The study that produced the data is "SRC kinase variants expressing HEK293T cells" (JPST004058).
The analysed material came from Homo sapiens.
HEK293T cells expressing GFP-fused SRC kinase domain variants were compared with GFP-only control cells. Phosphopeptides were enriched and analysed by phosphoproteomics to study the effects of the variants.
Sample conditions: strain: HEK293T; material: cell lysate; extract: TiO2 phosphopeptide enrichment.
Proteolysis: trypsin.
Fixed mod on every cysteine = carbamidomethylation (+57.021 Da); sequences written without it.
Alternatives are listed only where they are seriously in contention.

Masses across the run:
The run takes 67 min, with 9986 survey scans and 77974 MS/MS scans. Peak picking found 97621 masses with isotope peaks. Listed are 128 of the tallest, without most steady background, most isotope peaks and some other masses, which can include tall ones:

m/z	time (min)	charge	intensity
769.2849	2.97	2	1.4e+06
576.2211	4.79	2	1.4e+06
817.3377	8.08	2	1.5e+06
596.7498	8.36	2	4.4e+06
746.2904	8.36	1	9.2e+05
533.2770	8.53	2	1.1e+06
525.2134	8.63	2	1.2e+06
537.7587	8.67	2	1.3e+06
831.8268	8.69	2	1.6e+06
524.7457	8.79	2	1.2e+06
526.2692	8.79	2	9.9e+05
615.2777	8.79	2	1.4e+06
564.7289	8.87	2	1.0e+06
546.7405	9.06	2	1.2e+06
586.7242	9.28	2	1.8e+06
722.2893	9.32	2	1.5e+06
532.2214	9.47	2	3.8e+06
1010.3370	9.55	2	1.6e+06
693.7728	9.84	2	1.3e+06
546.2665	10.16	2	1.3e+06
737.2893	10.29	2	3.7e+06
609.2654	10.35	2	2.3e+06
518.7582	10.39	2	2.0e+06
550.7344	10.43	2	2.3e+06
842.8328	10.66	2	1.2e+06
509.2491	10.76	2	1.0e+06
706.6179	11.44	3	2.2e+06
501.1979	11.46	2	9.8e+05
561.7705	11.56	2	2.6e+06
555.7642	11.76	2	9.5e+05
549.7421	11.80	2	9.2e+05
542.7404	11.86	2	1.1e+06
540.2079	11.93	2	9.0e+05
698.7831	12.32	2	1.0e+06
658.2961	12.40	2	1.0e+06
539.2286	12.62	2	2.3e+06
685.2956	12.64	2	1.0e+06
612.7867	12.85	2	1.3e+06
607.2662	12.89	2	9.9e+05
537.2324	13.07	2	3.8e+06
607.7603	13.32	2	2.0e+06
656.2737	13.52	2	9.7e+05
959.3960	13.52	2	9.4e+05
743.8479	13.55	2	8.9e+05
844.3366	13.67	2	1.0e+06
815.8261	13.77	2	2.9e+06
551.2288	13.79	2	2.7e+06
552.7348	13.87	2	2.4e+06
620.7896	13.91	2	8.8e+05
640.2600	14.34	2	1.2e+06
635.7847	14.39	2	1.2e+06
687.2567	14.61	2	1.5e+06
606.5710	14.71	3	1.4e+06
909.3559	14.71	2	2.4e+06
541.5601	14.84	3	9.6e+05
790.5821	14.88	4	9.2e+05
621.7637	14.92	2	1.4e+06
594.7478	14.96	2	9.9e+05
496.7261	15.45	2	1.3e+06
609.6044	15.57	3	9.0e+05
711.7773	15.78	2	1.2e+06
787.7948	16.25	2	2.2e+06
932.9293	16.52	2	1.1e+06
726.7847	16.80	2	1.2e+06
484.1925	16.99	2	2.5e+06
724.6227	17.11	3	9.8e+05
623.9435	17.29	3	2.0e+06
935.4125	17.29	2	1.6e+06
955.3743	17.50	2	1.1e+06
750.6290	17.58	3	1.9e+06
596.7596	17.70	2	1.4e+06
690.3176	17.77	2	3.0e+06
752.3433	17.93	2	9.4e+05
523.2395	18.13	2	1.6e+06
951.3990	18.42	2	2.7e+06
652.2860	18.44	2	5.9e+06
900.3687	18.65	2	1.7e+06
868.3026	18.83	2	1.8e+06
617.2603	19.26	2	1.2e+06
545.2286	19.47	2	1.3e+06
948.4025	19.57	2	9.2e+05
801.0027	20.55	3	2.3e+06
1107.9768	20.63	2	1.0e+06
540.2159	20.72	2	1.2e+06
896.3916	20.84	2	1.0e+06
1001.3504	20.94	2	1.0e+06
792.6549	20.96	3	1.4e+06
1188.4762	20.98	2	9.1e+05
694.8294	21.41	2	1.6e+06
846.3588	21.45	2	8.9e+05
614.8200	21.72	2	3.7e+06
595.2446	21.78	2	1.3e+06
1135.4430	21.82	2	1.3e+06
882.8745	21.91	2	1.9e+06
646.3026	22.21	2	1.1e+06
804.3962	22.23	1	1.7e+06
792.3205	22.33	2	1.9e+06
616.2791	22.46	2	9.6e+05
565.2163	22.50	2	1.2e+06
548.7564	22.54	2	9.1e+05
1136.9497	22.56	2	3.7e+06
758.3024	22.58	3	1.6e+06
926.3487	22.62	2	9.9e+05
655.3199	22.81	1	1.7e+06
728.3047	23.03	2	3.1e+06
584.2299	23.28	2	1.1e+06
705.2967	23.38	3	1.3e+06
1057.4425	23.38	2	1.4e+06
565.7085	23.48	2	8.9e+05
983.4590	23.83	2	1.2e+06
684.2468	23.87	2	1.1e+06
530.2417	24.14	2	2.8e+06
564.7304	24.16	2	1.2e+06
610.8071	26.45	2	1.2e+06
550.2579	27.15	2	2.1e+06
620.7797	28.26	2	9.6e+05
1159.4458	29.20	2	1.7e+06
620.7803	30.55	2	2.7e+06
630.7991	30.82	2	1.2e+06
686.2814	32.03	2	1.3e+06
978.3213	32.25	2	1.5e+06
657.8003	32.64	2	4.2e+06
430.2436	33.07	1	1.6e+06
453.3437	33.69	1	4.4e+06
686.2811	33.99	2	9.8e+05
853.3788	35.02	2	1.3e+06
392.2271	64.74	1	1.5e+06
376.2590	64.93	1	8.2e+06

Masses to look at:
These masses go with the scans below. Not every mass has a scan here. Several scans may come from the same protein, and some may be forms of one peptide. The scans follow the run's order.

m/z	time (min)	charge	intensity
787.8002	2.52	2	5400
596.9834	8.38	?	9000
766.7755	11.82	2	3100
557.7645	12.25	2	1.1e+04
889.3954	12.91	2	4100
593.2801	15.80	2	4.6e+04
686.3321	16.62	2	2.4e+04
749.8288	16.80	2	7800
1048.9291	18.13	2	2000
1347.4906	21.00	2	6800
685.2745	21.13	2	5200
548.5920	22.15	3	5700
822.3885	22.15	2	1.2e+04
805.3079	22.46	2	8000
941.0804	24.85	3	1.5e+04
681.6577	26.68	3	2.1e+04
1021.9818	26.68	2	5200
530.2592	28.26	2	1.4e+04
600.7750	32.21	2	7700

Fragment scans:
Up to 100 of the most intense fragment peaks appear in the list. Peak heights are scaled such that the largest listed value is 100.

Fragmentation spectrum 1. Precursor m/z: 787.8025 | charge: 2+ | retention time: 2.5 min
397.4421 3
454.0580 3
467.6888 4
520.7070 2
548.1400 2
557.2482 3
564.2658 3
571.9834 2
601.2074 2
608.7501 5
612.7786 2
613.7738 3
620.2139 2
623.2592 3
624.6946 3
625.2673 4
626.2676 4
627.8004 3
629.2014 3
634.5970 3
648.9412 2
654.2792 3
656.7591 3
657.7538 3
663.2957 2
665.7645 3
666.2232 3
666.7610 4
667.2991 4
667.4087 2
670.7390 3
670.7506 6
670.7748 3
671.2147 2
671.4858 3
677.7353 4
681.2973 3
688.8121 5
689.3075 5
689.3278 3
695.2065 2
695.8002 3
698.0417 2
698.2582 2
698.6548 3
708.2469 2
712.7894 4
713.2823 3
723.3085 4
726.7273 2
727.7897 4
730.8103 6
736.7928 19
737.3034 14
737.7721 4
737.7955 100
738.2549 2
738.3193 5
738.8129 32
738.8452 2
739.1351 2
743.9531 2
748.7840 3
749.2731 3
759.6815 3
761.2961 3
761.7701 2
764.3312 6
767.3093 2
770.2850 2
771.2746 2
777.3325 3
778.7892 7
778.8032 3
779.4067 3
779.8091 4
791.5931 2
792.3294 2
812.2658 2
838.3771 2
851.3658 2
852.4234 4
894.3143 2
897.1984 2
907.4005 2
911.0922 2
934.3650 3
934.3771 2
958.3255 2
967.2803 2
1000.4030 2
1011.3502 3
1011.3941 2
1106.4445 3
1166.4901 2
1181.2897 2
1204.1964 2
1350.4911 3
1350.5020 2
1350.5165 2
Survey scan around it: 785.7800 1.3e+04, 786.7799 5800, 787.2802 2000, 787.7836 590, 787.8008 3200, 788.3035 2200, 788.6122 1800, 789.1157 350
Proposed sequence: SHSSS(ph)ASSAESQDSK [very low, 25%] or SHSSSAS(ph)SAESQDSK [very low, 15%] or S(ph)HSSSASSAESQDSK [very low, 15%] or SHS(ph)SSASSAESQDSK [very low, 15%]
Source protein: E3 ubiquitin-protein ligase RBBP6 (RBBP6, Q7Z6E9), if the peptide is right
Ion assignments, taking the likeliest candidate: 738.8129 (parent-H3PO4++), 764.3312 (y7), 666.7610 (y13-H2O++), 665.7645 (b14-H3PO4++), 564.2658 (y5), 778.8032 (parent-H2O++), 713.2823 (b8-H3PO4), 1011.3502 (b10), 1350.5020 (y13), 548.1400 (b5-H2O), 851.3658 (y8), 1000.4030 (b11-H3PO4)

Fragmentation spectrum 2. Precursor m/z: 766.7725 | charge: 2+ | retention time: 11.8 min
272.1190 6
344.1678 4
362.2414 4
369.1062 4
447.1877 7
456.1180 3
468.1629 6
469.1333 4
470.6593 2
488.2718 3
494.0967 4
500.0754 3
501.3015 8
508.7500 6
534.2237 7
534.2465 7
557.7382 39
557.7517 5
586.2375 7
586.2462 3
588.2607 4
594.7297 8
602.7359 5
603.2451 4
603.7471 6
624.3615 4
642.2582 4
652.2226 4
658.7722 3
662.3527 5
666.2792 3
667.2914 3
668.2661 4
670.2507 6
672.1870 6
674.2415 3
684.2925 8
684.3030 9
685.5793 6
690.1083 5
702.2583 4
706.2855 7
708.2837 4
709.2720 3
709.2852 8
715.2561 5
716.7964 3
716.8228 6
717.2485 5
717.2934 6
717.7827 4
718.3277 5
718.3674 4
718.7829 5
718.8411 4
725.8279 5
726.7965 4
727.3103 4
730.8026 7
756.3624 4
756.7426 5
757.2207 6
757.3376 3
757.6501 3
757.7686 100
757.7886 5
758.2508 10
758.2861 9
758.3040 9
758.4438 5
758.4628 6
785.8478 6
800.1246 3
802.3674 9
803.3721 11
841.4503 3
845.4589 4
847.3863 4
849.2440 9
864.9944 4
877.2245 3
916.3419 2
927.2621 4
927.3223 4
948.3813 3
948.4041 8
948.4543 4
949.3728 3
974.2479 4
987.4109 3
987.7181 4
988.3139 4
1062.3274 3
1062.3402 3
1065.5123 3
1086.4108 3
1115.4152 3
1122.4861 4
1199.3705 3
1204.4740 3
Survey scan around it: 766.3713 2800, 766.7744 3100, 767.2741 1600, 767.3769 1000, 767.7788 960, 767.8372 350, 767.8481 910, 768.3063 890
Proposed sequence: EGREPDY(ph)SEY(ph)K [low, 55%] or EGREPDY(ph)S(ph)EYK [very low, 30%]
Source protein: SURP and G-patch domain-containing protein 1 (SUGP1, Q8IWZ8)
Ion assignments, taking the likeliest candidate: 757.7686 (parent-H2O++), 758.2508 (parent-NH3++), 849.2440 (y5), 684.2925 (b6), 672.1870 (int PDY(ph)SE), 927.3223 (b7), 702.2583 (y10++), 717.7827 (parent-H3PO4++), 456.1180 (int PDY(ph)), 666.2792 (b6-H2O)

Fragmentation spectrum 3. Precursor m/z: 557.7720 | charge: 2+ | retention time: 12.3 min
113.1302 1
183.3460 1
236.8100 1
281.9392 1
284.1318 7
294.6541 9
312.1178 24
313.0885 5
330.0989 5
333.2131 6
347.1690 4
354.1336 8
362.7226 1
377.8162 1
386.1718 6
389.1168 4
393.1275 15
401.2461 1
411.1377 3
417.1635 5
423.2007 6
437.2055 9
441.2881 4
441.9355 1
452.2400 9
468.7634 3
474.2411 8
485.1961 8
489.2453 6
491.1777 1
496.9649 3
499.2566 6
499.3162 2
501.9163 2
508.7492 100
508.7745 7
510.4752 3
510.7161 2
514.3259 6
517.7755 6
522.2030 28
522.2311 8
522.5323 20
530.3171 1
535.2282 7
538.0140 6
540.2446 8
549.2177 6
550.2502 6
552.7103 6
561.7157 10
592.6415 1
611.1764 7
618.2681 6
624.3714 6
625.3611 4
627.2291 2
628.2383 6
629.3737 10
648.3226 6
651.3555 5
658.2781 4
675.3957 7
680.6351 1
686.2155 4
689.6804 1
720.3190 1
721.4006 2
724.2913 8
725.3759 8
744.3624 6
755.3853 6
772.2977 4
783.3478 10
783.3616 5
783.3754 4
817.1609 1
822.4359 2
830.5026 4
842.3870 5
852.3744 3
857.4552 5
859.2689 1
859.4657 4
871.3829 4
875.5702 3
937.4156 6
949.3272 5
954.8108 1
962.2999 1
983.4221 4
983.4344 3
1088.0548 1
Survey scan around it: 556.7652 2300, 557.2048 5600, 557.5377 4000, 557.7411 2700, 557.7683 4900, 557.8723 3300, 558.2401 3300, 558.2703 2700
Proposed sequence: no reliable match

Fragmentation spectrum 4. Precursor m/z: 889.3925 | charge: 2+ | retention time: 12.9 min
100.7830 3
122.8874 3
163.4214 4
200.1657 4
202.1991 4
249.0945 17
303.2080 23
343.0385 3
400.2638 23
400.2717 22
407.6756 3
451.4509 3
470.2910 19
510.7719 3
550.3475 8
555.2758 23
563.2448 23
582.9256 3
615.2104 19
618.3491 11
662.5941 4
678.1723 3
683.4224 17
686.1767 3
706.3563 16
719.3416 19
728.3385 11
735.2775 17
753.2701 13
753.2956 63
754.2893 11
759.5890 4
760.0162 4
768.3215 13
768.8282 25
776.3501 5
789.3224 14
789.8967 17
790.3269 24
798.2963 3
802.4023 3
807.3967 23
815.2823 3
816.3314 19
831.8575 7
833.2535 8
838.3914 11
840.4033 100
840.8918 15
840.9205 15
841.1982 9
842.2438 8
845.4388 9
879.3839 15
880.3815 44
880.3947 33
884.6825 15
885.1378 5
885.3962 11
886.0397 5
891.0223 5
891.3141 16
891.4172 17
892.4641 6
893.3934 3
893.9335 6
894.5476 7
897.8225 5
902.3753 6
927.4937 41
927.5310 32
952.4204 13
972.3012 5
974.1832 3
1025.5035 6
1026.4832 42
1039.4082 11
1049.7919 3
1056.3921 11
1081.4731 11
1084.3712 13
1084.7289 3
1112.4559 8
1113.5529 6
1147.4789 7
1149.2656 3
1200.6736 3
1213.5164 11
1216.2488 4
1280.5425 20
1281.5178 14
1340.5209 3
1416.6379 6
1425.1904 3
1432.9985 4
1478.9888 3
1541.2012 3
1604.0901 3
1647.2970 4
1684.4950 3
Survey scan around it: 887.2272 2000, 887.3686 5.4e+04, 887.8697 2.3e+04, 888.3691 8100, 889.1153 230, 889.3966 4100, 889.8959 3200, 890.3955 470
Proposed sequence: EITSHEEGGGDVS(ph)PRK [very high, 98%]
Source protein: Isoform 3 of Ligand-dependent corepressor (LCOR, Q96JN0-3)
Ion assignments: 840.4033 (parent-H3PO4++), 880.3815 (parent-H2O++), 768.8282 (y14++ 13C), 303.2080 (y2), 400.2638 (y3), 1280.5425 (b13-H3PO4), 816.3314 (b15++), 719.3416 (y14-H3PO4++), 768.3215 (y14++), 952.4204 (y9), 838.3914 (y7), 1081.4731 (y10), 1112.4559 (b11)

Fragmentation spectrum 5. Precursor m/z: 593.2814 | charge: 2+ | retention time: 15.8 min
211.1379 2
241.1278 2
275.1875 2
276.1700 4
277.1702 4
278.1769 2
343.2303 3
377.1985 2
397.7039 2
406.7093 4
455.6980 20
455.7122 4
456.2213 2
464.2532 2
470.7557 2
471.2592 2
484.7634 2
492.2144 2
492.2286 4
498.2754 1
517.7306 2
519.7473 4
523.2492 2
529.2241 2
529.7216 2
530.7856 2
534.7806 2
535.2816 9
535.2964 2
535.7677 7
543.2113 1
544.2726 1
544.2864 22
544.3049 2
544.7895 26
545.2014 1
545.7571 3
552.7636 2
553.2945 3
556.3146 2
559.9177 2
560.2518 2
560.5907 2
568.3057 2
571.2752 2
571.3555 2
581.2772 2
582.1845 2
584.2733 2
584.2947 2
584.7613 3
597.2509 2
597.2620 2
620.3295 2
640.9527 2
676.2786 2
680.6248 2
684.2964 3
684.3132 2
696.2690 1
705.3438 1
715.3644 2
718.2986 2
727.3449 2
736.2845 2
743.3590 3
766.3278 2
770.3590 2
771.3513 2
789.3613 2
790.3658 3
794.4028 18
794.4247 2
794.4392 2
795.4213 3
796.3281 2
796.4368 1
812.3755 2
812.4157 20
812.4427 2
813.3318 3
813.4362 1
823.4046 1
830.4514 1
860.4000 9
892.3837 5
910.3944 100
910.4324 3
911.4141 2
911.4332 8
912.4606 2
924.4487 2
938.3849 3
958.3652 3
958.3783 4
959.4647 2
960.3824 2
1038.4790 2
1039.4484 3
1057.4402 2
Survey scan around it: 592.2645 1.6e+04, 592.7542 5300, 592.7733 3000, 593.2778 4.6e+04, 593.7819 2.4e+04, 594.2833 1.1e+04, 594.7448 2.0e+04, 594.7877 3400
Proposed sequence: FKPESSS(ph)PVK [moderate, 75%] or FKPESS(ph)SPVK [very low, 20%]
Source protein: Membrane-associated guanylate kinase, WW and PDZ domain-containing protein 3 (MAGI3, Q5TCQ9)
Ion assignments, taking the likeliest candidate: 910.3944 (y8), 544.7895 (parent-H3PO4++ 13C), 544.2864 (parent-H3PO4++), 455.6980 (y8++), 812.4157 (y8-H3PO4), 892.3837 (y8-H2O), 406.7093 (y8-H3PO4++), 519.7473 (y9++), 276.1700 (b2), 492.2286 (y4-H2O), 1039.4484 (b9), 684.2964 (y6), 813.3318 (y7), 343.2303 (y3), 584.7613 (parent-NH3++), 471.2592 (y9-H3PO4++ 13C), 1038.4790 (y9), 470.7557 (y9-H3PO4++), 597.2620 (y5), 715.3644 (y7-H3PO4), 584.2733 (parent-H2O++)

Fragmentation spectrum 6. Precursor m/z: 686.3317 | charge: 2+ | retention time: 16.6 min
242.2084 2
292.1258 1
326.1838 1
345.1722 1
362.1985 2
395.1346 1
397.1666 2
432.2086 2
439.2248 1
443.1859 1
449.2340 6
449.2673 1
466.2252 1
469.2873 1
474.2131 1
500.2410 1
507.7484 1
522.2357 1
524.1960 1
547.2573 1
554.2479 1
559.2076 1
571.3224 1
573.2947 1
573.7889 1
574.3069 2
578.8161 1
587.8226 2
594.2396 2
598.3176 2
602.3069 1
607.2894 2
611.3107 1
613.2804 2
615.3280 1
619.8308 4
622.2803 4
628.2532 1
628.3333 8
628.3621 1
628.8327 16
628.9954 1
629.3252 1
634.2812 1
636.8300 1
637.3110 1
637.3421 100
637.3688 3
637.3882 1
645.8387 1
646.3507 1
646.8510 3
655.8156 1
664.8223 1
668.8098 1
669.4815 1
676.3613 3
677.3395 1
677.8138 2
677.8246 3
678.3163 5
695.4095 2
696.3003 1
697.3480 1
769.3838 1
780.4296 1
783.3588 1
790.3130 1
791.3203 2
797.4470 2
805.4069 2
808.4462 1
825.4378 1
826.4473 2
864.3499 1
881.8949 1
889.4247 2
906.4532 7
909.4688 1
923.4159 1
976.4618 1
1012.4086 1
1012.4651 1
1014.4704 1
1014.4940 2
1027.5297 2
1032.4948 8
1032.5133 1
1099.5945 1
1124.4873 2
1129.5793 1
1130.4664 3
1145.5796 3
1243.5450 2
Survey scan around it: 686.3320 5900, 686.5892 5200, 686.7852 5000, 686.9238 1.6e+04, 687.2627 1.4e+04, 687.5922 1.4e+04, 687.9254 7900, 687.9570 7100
Proposed sequence: KIGS(ph)TENISNTK [very high, 98%]
Source protein: E3 ubiquitin-protein ligase RBBP6 (RBBP6, Q7Z6E9)
Ion assignments: 637.3421 (parent-H3PO4++), 1032.4948 (y10-H3PO4), 906.4532 (y8), 449.2340 (y4), 622.2803 (y11++), 1130.4664 (y10), 676.3613 (y6), 1145.5796 (y11-H3PO4), 362.1985 (y3), 805.4069 (y7), 677.8138 (parent-NH3++), 1124.4873 (b10), 613.2804 (b11++), 1243.5450 (y11), 889.4247 (y8-NH3), 432.2086 (y4-NH3), 397.1666 (b7-NH3++), 598.3176 (b6-H3PO4), 573.2947 (y11-H3PO4++), 923.4159 (b8), 345.1722 (y3-NH3), 825.4378 (b8-H3PO4), 696.3003 (b6), 554.2479 (b10-NH3++)

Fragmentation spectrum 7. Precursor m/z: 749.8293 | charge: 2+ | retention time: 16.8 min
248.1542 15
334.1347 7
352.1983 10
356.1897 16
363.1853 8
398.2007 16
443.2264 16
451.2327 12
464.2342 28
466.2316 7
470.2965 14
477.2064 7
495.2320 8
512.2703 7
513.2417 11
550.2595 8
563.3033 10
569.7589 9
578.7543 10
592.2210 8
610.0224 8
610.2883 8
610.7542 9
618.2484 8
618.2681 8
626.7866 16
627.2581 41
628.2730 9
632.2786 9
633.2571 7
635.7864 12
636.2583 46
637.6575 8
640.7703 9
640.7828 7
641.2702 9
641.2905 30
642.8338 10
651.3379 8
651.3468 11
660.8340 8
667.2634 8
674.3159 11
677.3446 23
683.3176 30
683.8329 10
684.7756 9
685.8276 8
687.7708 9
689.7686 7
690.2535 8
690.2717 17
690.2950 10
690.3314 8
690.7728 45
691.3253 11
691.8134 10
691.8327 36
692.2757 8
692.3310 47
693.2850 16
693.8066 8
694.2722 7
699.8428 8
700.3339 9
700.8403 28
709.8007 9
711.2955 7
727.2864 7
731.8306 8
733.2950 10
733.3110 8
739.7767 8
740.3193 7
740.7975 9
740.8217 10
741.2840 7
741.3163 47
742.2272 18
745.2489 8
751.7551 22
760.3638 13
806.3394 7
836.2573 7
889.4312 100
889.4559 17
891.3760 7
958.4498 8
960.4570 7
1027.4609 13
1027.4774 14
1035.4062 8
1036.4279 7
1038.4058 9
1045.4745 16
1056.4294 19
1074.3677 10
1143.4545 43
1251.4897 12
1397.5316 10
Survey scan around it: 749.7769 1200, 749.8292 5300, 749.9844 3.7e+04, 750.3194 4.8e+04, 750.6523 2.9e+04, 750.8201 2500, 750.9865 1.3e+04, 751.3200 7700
Proposed sequence: LNQSS(ph)PDNVTDTK [very high, 99%]
Source protein: Calmodulin-regulated spectrin-associated protein 2 (CAMSAP2, Q08AD1)
Ion assignments: 889.4312 (y8), 741.3163 (parent-NH3++), 636.2583 (y11++), 1143.4545 (y10), 627.2581 (y11-H2O++), 464.2342 (y4), 700.8403 (parent-H3PO4++), 677.3446 (y6), 1056.4294 (y9), 693.2850 (y12++), 1045.4745 (y10-H3PO4), 356.1897 (b3), 443.2264 (b4), 1251.4897 (b11), 740.8217 (parent-H2O++), 563.3033 (y5), 684.7756 (y12-NH3++), 1038.4058 (y9-H2O), 690.2535 (b6-NH3), 592.2210 (b5-H2O), 1035.4062 (b9), 363.1853 (y3), 958.4498 (y9-H3PO4)

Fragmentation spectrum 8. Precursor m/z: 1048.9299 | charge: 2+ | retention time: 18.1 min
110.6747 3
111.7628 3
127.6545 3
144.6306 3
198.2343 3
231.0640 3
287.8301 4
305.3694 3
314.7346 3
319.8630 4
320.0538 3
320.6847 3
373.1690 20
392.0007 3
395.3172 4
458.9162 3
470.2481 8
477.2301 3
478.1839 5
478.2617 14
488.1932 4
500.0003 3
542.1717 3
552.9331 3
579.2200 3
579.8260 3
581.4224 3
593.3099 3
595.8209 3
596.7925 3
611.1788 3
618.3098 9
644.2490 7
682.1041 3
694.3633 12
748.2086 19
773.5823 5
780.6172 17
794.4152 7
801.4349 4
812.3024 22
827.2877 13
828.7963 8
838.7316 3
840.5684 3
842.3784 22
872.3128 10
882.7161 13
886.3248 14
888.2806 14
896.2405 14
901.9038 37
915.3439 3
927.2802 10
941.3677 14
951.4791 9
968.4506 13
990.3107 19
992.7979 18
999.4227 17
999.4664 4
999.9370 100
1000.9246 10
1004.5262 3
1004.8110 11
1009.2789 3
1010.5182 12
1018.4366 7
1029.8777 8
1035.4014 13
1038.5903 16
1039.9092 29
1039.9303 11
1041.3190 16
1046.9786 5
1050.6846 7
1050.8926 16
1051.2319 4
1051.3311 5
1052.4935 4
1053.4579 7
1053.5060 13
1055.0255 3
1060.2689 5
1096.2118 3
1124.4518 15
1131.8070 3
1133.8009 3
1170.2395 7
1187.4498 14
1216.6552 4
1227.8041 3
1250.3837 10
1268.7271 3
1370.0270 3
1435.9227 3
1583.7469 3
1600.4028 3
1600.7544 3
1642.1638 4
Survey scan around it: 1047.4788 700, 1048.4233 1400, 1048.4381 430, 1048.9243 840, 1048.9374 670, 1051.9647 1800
Proposed sequence: KEDDSSQSS(ph)TCVVDTTTR as its M+1 isotope [very low, 20%] or KEDDSS(ph)QSSTCVVDTTTR as its M+1 isotope [very low, 15%] or KEDDSSQS(ph)STCVVDTTTR as its M+1 isotope [very low, 15%] or KEDDS(ph)SQSSTCVVDTTTR as its M+1 isotope [very low, 5%]
Source protein: Transmembrane protein 201 (TMEM201, Q5SNT2), if the peptide is right
Ion assignments, taking the likeliest candidate: 1039.9092 (parent-NH3++), 373.1690 (b3), 999.4227 (parent-H3PO4++), 478.2617 (y4), 1053.5060 (y9 13C), 644.2490 (b6-H2O), 488.1932 (b4), 1052.4935 (y9)

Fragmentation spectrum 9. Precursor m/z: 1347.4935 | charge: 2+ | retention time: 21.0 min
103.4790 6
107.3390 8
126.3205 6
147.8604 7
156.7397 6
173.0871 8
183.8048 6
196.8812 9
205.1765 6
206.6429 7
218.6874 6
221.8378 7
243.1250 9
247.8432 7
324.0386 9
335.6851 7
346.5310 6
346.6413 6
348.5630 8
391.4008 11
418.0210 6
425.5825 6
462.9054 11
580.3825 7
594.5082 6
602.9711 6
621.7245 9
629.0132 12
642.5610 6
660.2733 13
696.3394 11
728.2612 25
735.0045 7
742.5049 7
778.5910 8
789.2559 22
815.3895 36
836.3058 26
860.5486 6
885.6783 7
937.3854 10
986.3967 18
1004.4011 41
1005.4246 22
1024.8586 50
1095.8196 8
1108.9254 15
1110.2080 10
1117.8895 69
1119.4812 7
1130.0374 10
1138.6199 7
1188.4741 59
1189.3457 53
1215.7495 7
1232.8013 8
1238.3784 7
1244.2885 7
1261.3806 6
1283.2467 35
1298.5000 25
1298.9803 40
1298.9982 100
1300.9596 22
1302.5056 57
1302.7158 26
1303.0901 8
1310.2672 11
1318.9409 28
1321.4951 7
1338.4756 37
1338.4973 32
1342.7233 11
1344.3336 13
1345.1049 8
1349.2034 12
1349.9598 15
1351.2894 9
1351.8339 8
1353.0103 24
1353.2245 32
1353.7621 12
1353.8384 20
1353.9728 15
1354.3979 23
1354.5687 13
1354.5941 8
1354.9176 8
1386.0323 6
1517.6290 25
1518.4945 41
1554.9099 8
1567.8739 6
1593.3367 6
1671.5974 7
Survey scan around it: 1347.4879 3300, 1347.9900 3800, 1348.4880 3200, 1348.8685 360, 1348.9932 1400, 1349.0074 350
Proposed sequence: VSTGDTSPCGTEEDSS(ph)PAS(ph)PMHER [low, 45%] or VSTGDTSPCGTEEDS(ph)SPAS(ph)PMHER [very low, 15%]
Source protein: Uncharacterized protein KIAA0930 (KIAA0930, Q6ICG6), if the peptide is right
Ion assignments, taking the likeliest candidate: 1117.8895 (y19++), 1004.4011 (y8), 1338.4756 (parent-H2O++), 836.3058 (y6), 1298.5000 (parent-H3PO4++), 986.3967 (y8-H2O), 1321.4951 (b13)

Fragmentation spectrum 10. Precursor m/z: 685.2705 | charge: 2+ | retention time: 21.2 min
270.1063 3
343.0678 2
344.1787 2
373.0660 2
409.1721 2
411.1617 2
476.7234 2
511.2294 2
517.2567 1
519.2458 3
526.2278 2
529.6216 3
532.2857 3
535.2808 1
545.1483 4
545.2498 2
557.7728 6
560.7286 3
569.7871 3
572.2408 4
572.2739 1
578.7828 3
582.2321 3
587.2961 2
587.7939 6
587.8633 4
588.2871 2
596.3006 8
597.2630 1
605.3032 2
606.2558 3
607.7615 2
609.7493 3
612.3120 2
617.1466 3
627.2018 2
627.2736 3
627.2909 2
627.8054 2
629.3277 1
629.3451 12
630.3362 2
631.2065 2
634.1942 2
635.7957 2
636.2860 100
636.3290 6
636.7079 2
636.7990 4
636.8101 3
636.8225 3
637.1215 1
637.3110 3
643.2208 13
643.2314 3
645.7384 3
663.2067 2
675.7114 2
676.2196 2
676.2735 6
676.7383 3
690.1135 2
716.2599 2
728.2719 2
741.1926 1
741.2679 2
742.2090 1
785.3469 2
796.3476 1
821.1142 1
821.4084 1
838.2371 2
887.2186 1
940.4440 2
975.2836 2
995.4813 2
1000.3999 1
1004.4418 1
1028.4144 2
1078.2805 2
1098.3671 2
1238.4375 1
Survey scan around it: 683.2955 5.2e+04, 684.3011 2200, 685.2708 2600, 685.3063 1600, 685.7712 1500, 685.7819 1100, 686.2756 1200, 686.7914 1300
Proposed sequence: SYS(ph)RS(ph)PPYPR [low, 50%] or SY(ph)SRS(ph)PPYPR [very low, 30%] or S(ph)YSRS(ph)PPYPR [very low, 15%]
Source protein: E3 ubiquitin-protein ligase RBBP6 (RBBP6, Q7Z6E9)
Ion assignments, taking the likeliest candidate: 636.2860 (parent-H3PO4++), 643.2208 (b5-H3PO4), 629.3451 (y5), 676.2735 (parent-H2O++), 532.2857 (y4), 511.2294 (y8-H3PO4++), 612.3120 (y5-NH3), 838.2371 (b6), 476.7234 (y7++), 1098.3671 (b8), 741.1926 (b5), 796.3476 (y6), 1000.3999 (b8-H3PO4)

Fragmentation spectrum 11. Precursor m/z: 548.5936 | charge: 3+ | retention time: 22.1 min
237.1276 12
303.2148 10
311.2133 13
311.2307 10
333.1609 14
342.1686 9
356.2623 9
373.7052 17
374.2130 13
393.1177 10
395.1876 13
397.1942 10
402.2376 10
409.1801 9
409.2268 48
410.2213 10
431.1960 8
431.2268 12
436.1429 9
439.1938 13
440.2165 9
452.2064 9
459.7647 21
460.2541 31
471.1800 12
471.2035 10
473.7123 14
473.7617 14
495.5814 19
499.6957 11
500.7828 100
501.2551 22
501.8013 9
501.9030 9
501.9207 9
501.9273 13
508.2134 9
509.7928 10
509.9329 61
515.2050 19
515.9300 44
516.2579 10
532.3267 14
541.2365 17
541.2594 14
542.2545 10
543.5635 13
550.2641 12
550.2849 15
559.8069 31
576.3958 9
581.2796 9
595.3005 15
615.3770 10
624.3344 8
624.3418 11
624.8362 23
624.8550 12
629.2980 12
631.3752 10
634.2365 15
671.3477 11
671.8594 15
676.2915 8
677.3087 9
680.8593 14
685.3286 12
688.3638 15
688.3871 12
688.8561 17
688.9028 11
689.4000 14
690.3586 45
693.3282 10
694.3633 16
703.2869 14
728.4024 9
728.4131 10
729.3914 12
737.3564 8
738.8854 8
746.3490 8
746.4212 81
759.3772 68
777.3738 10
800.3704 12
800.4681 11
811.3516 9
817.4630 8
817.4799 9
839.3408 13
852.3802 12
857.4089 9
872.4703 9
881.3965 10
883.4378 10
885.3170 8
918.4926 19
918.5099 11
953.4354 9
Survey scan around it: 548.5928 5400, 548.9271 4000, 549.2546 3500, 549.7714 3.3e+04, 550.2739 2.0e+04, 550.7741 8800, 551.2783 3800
Proposed sequence: S(ph)TQESLTAGGTDLKR [high, 90%] or ST(ph)QESLTAGGTDLKR [very low, 5%]
Source protein: Leucine-rich repeat-containing protein 41 (LRRC41, Q15345)
Ion assignments, taking the likeliest candidate: 746.4212 (y7), 409.2268 (y8++), 515.9300 (parent-H3PO4+++), 559.8069 (y11++), 515.2050 (b5-H3PO4), 918.4926 (y9), 373.7052 (y7++), 688.3638 (y13++), 689.4000 (y6), 800.3704 (b8-H3PO4), 729.3914 (y7-NH3), 303.2148 (y2), 728.4024 (y7-H2O), 857.4089 (b9-H3PO4), 817.4630 (y8), 738.8854 (y14++), 624.3344 (y12++)

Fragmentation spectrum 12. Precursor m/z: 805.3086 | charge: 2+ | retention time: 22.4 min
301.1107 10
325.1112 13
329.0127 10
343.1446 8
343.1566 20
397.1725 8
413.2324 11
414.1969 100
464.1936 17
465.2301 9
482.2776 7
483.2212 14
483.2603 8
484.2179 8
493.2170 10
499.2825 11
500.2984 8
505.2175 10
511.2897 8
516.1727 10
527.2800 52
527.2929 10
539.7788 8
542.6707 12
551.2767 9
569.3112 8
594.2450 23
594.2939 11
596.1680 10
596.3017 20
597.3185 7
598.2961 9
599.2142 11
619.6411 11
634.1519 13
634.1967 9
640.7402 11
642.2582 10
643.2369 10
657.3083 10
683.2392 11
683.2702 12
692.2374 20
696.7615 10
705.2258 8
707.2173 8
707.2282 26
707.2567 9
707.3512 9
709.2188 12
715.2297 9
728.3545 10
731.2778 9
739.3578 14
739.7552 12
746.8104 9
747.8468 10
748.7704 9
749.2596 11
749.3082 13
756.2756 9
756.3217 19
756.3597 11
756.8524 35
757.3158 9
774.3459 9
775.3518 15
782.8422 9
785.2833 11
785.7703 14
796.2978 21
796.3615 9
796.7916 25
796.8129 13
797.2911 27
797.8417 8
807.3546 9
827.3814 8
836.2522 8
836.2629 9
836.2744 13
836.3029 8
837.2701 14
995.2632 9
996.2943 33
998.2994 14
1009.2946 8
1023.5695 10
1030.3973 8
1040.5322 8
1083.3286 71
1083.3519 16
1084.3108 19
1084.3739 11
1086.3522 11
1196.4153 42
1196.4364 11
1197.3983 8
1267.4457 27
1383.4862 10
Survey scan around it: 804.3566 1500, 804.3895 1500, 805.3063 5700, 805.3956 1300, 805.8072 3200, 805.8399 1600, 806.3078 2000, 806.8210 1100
Proposed sequence: INDALSCEY(ph)ECR [very high, 99%]
Source protein: Protein FAM98B (FAM98B, Q52LJ0)
Ion assignments: 414.1969 (b4), 1083.3286 (y7), 527.2800 (b5), 1196.4153 (y8), 996.2943 (y6), 797.2911 (parent-NH3++ 13C), 1267.4457 (y9), 796.7916 (parent-NH3++), 796.2978 (parent-H2O++), 596.3017 (b6-H2O), 343.1566 (b3), 756.3217 (parent-H3PO4++), 464.1936 (y3), 739.7552 (y11-H2O++), 683.2392 (y10-NH3++), 774.3459 (b7), 836.2629 (y5), 757.3158 (b7-NH3), 748.7704 (y11++), 707.2173 (y4), 397.1725 (b4-NH3)

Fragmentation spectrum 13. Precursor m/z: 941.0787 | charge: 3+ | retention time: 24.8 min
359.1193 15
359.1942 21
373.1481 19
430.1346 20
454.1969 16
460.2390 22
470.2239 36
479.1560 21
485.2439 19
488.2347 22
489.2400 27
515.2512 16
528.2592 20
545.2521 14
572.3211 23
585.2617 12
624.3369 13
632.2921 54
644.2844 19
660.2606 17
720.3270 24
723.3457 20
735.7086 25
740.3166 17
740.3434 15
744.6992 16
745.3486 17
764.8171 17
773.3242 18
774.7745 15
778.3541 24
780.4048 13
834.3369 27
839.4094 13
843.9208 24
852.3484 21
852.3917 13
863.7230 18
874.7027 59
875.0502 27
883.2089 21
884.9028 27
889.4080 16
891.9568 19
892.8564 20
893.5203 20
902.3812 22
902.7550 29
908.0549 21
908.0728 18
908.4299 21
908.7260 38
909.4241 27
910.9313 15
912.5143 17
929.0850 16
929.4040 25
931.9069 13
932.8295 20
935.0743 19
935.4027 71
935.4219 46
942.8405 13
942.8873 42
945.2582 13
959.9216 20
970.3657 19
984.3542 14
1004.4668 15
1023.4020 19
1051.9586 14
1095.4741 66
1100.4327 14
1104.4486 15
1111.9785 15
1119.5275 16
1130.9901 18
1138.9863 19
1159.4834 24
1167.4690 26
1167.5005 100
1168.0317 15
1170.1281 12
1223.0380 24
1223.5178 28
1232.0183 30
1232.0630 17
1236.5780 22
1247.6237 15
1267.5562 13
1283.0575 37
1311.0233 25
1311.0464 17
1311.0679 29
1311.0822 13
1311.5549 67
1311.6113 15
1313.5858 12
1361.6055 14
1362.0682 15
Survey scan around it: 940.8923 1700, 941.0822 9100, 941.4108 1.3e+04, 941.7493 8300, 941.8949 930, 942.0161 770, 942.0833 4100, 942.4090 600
Proposed sequence: VTGTEGSSSTLVDY(ph)TSTSSTGGS(ph)PVRK [very low, 25%] or VTGTEGSSSTLVDYTSTSS(ph)TGGS(ph)PVRK [very low, 10%] or VTGTEGSSSTLVDYTSTS(ph)STGGS(ph)PVRK [very low, 10%] or VTGTEGSSSTLVDYTS(ph)TSSTGGS(ph)PVRK [very low, 5%]
Source protein: E3 ubiquitin-protein ligase RBBP6 (RBBP6, Q7Z6E9), if the peptide is right
Ion assignments, taking the likeliest candidate: 1167.5005 (y22++), 935.4027 (parent-NH3+++), 1095.4741 (y20++), 632.2921 (b7), 470.2239 (b5-H2O), 1232.0183 (y23++), 1223.5178 (y23-NH3++), 1223.0380 (y23-H2O++), 460.2390 (a5), 488.2347 (b5), 359.1942 (b4), 908.4299 (parent-H3PO4+++), 908.0549 (y26+++), 892.8564 (y16-NH3++), 723.3457 (y6), 935.0743 (parent-H2O+++), 1138.9863 (y21++), 1311.0464 (y25++), 745.3486 (y14-H3PO4++), 545.2521 (b6), 1361.6055 (y26++), 1051.9586 (y19++), 852.3917 (y16-H3PO4++)

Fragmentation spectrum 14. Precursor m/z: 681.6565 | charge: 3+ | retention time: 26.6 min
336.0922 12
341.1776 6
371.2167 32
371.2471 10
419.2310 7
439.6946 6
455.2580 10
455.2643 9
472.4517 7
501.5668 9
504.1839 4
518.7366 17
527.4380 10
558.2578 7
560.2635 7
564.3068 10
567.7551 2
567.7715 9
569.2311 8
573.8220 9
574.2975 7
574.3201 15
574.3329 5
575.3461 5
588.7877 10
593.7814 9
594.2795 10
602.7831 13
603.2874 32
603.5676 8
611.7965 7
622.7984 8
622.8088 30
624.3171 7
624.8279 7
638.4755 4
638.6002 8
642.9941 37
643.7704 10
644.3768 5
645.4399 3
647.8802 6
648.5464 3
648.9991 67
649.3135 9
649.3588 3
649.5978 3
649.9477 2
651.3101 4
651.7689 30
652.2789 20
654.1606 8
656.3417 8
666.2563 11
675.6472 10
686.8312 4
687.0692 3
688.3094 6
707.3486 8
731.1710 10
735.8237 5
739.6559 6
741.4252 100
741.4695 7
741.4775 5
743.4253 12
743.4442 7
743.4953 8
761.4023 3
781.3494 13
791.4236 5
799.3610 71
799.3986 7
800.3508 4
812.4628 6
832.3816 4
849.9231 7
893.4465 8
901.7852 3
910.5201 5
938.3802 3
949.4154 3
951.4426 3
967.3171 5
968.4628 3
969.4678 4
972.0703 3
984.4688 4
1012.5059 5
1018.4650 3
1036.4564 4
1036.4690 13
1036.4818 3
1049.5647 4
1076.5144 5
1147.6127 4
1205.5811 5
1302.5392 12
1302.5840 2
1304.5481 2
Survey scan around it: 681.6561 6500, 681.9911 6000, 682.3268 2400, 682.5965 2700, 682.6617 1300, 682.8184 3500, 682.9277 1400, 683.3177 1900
Proposed sequence: EESREPAPAS(ph)PAPAGVEIR [high, 90%]
Source protein: Isoform LCRMP-4 of Dihydropyrimidinase-related protein 3 (DPYSL3, Q14195-2)
Ion assignments: 741.4252 (y7), 799.3610 (b7), 648.9991 (parent-H3PO4+++), 371.2167 (y7++), 651.7689 (b12++), 622.8088 (y12++), 518.7366 (b10-H3PO4++), 602.7831 (b12-H3PO4++), 1036.4690 (b10-H3PO4), 781.3494 (b7-H2O), 1302.5392 (b12), 675.6472 (parent-H2O+++), 649.3135 (y13-H2O++), 455.2643 (y9++), 573.8220 (y12-H3PO4++), 812.4628 (y8), 735.8237 (b14++), 644.3768 (y6), 1076.5144 (y10), 504.1839 (int PAPAS(ph)), 1049.5647 (y11-H3PO4), 651.3101 (b13-H3PO4++), 686.8312 (b14-H3PO4++)

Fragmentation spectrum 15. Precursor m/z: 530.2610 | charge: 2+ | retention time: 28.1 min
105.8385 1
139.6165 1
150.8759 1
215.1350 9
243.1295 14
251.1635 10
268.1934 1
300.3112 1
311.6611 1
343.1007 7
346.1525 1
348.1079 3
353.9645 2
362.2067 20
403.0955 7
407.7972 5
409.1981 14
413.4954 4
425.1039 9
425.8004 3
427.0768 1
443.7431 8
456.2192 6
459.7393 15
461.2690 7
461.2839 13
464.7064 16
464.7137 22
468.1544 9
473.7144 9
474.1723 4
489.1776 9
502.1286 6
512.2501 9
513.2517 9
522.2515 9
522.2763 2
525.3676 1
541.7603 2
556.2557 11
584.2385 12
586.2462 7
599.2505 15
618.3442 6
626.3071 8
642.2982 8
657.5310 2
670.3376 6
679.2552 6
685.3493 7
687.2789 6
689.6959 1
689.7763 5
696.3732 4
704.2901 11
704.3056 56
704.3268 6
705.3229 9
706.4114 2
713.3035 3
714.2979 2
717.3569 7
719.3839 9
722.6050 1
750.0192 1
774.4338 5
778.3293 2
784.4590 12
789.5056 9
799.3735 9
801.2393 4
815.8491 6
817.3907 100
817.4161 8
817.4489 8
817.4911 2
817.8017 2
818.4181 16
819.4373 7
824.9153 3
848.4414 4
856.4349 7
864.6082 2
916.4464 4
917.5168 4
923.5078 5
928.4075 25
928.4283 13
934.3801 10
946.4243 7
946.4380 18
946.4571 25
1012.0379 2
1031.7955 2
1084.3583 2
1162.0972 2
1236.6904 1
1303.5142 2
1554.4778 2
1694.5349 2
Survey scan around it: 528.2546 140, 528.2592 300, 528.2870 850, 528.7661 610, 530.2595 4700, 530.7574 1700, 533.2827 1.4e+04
Proposed sequence: LEIY(ph)VQSK [very high, 98%]
Source protein: Isoform 3 of Ligand-dependent corepressor (LCOR, Q96JN0-3)
Ion assignments: 817.3907 (y6), 704.3056 (y5), 928.4075 (y7-H2O), 464.7137 (y7-H2O++), 362.2067 (y3), 599.2505 (b4), 409.1981 (y6++), 243.1295 (b2), 473.7144 (y7++), 799.3735 (y6-H2O), 215.1350 (a2), 946.4243 (y7), 461.2690 (y4), 687.2789 (y5-NH3)

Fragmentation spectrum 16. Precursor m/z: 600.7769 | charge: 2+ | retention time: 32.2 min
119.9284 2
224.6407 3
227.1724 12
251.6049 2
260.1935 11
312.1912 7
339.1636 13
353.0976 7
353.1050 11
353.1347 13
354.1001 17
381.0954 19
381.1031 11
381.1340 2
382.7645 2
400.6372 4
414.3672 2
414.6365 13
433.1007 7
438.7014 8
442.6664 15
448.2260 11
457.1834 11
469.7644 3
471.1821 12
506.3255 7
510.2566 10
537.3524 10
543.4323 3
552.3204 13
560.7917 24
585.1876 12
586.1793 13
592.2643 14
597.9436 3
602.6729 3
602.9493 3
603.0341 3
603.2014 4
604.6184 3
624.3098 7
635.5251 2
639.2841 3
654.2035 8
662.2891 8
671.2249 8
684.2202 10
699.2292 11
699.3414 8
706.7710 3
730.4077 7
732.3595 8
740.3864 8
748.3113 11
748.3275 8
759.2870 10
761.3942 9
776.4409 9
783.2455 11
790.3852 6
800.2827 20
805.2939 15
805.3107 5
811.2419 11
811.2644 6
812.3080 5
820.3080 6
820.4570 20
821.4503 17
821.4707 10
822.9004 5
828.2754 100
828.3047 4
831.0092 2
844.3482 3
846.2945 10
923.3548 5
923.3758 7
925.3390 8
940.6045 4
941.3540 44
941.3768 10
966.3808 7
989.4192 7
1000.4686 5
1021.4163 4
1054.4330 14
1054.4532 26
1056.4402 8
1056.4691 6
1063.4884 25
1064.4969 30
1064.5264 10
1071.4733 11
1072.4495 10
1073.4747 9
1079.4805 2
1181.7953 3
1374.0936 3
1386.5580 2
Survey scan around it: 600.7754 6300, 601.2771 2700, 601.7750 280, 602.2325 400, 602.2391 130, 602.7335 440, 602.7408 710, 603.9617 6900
Proposed sequence: HY(ph)GFNEILK [very high, 99%]
Source protein: TBC1 domain family member 15 (TBC1D15, Q8TC07)
Ion assignments: 828.2754 (b6), 941.3540 (b7), 1064.4969 (y8 13C), 1063.4884 (y8), 800.2827 (a6), 820.4570 (y7), 381.0954 (b2), 592.2643 (parent-NH3++), 1054.4330 (b8), 414.6365 (b6++), 585.1876 (b4), 471.1821 (b7++), 260.1935 (y2), 811.2419 (b6-NH3), 699.2292 (b5), 353.0976 (a2), 923.3548 (b7-H2O)

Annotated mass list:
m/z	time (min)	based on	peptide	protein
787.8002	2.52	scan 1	SHSSS(ph)ASSAESQDSK (only a guess)	RBBP6, if the peptide is right
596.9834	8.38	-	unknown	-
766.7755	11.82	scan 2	EGREPDY(ph)SEY(ph)K (site uncertain)	SUGP1
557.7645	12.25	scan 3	unknown	-
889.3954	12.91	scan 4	EITSHEEGGGDVS(ph)PRK	LCOR
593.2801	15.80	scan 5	FKPESSS(ph)PVK (site uncertain)	MAGI3
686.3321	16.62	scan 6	KIGS(ph)TENISNTK	RBBP6
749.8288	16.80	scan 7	LNQSS(ph)PDNVTDTK	CAMSAP2
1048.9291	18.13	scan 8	KEDDSSQSS(ph)TCVVDTTTR as its M+1 isotope (only a guess)	TMEM201, if the peptide is right
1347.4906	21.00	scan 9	VSTGDTSPCGTEEDSS(ph)PAS(ph)PMHER (only a guess)	KIAA0930, if the peptide is right
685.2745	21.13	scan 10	SYS(ph)RS(ph)PPYPR (site uncertain)	RBBP6
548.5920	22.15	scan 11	S(ph)TQESLTAGGTDLKR (site uncertain)	LRRC41
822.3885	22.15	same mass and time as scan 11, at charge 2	S(ph)TQESLTAGGTDLKR (site uncertain)	LRRC41
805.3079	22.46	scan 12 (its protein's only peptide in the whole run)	INDALSCEY(ph)ECR	FAM98B (rests on one peptide)
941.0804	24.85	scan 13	VTGTEGSSSTLVDY(ph)TSTSSTGGS(ph)PVRK (only a guess)	RBBP6, if the peptide is right
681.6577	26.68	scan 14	EESREPAPAS(ph)PAPAGVEIR	DPYSL3
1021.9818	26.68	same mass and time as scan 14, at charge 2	EESREPAPAS(ph)PAPAGVEIR	DPYSL3
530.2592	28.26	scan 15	LEIY(ph)VQSK	LCOR
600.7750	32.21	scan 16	HY(ph)GFNEILK	TBC1D15

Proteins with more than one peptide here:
- Scans 4 and 15: 2 peptides of Isoform 3 of Ligand-dependent corepressor (LCOR, Q96JN0-3). These scans cover residues 571-586 and 946-953 of its 1557 residues.
- Scans 6 and 10: 2 peptides of E3 ubiquitin-protein ligase RBBP6 (RBBP6, Q7Z6E9). These scans cover residues 726-735 and 1218-1229 of its 1792 residues. Scans 1 and 13 may belong here too.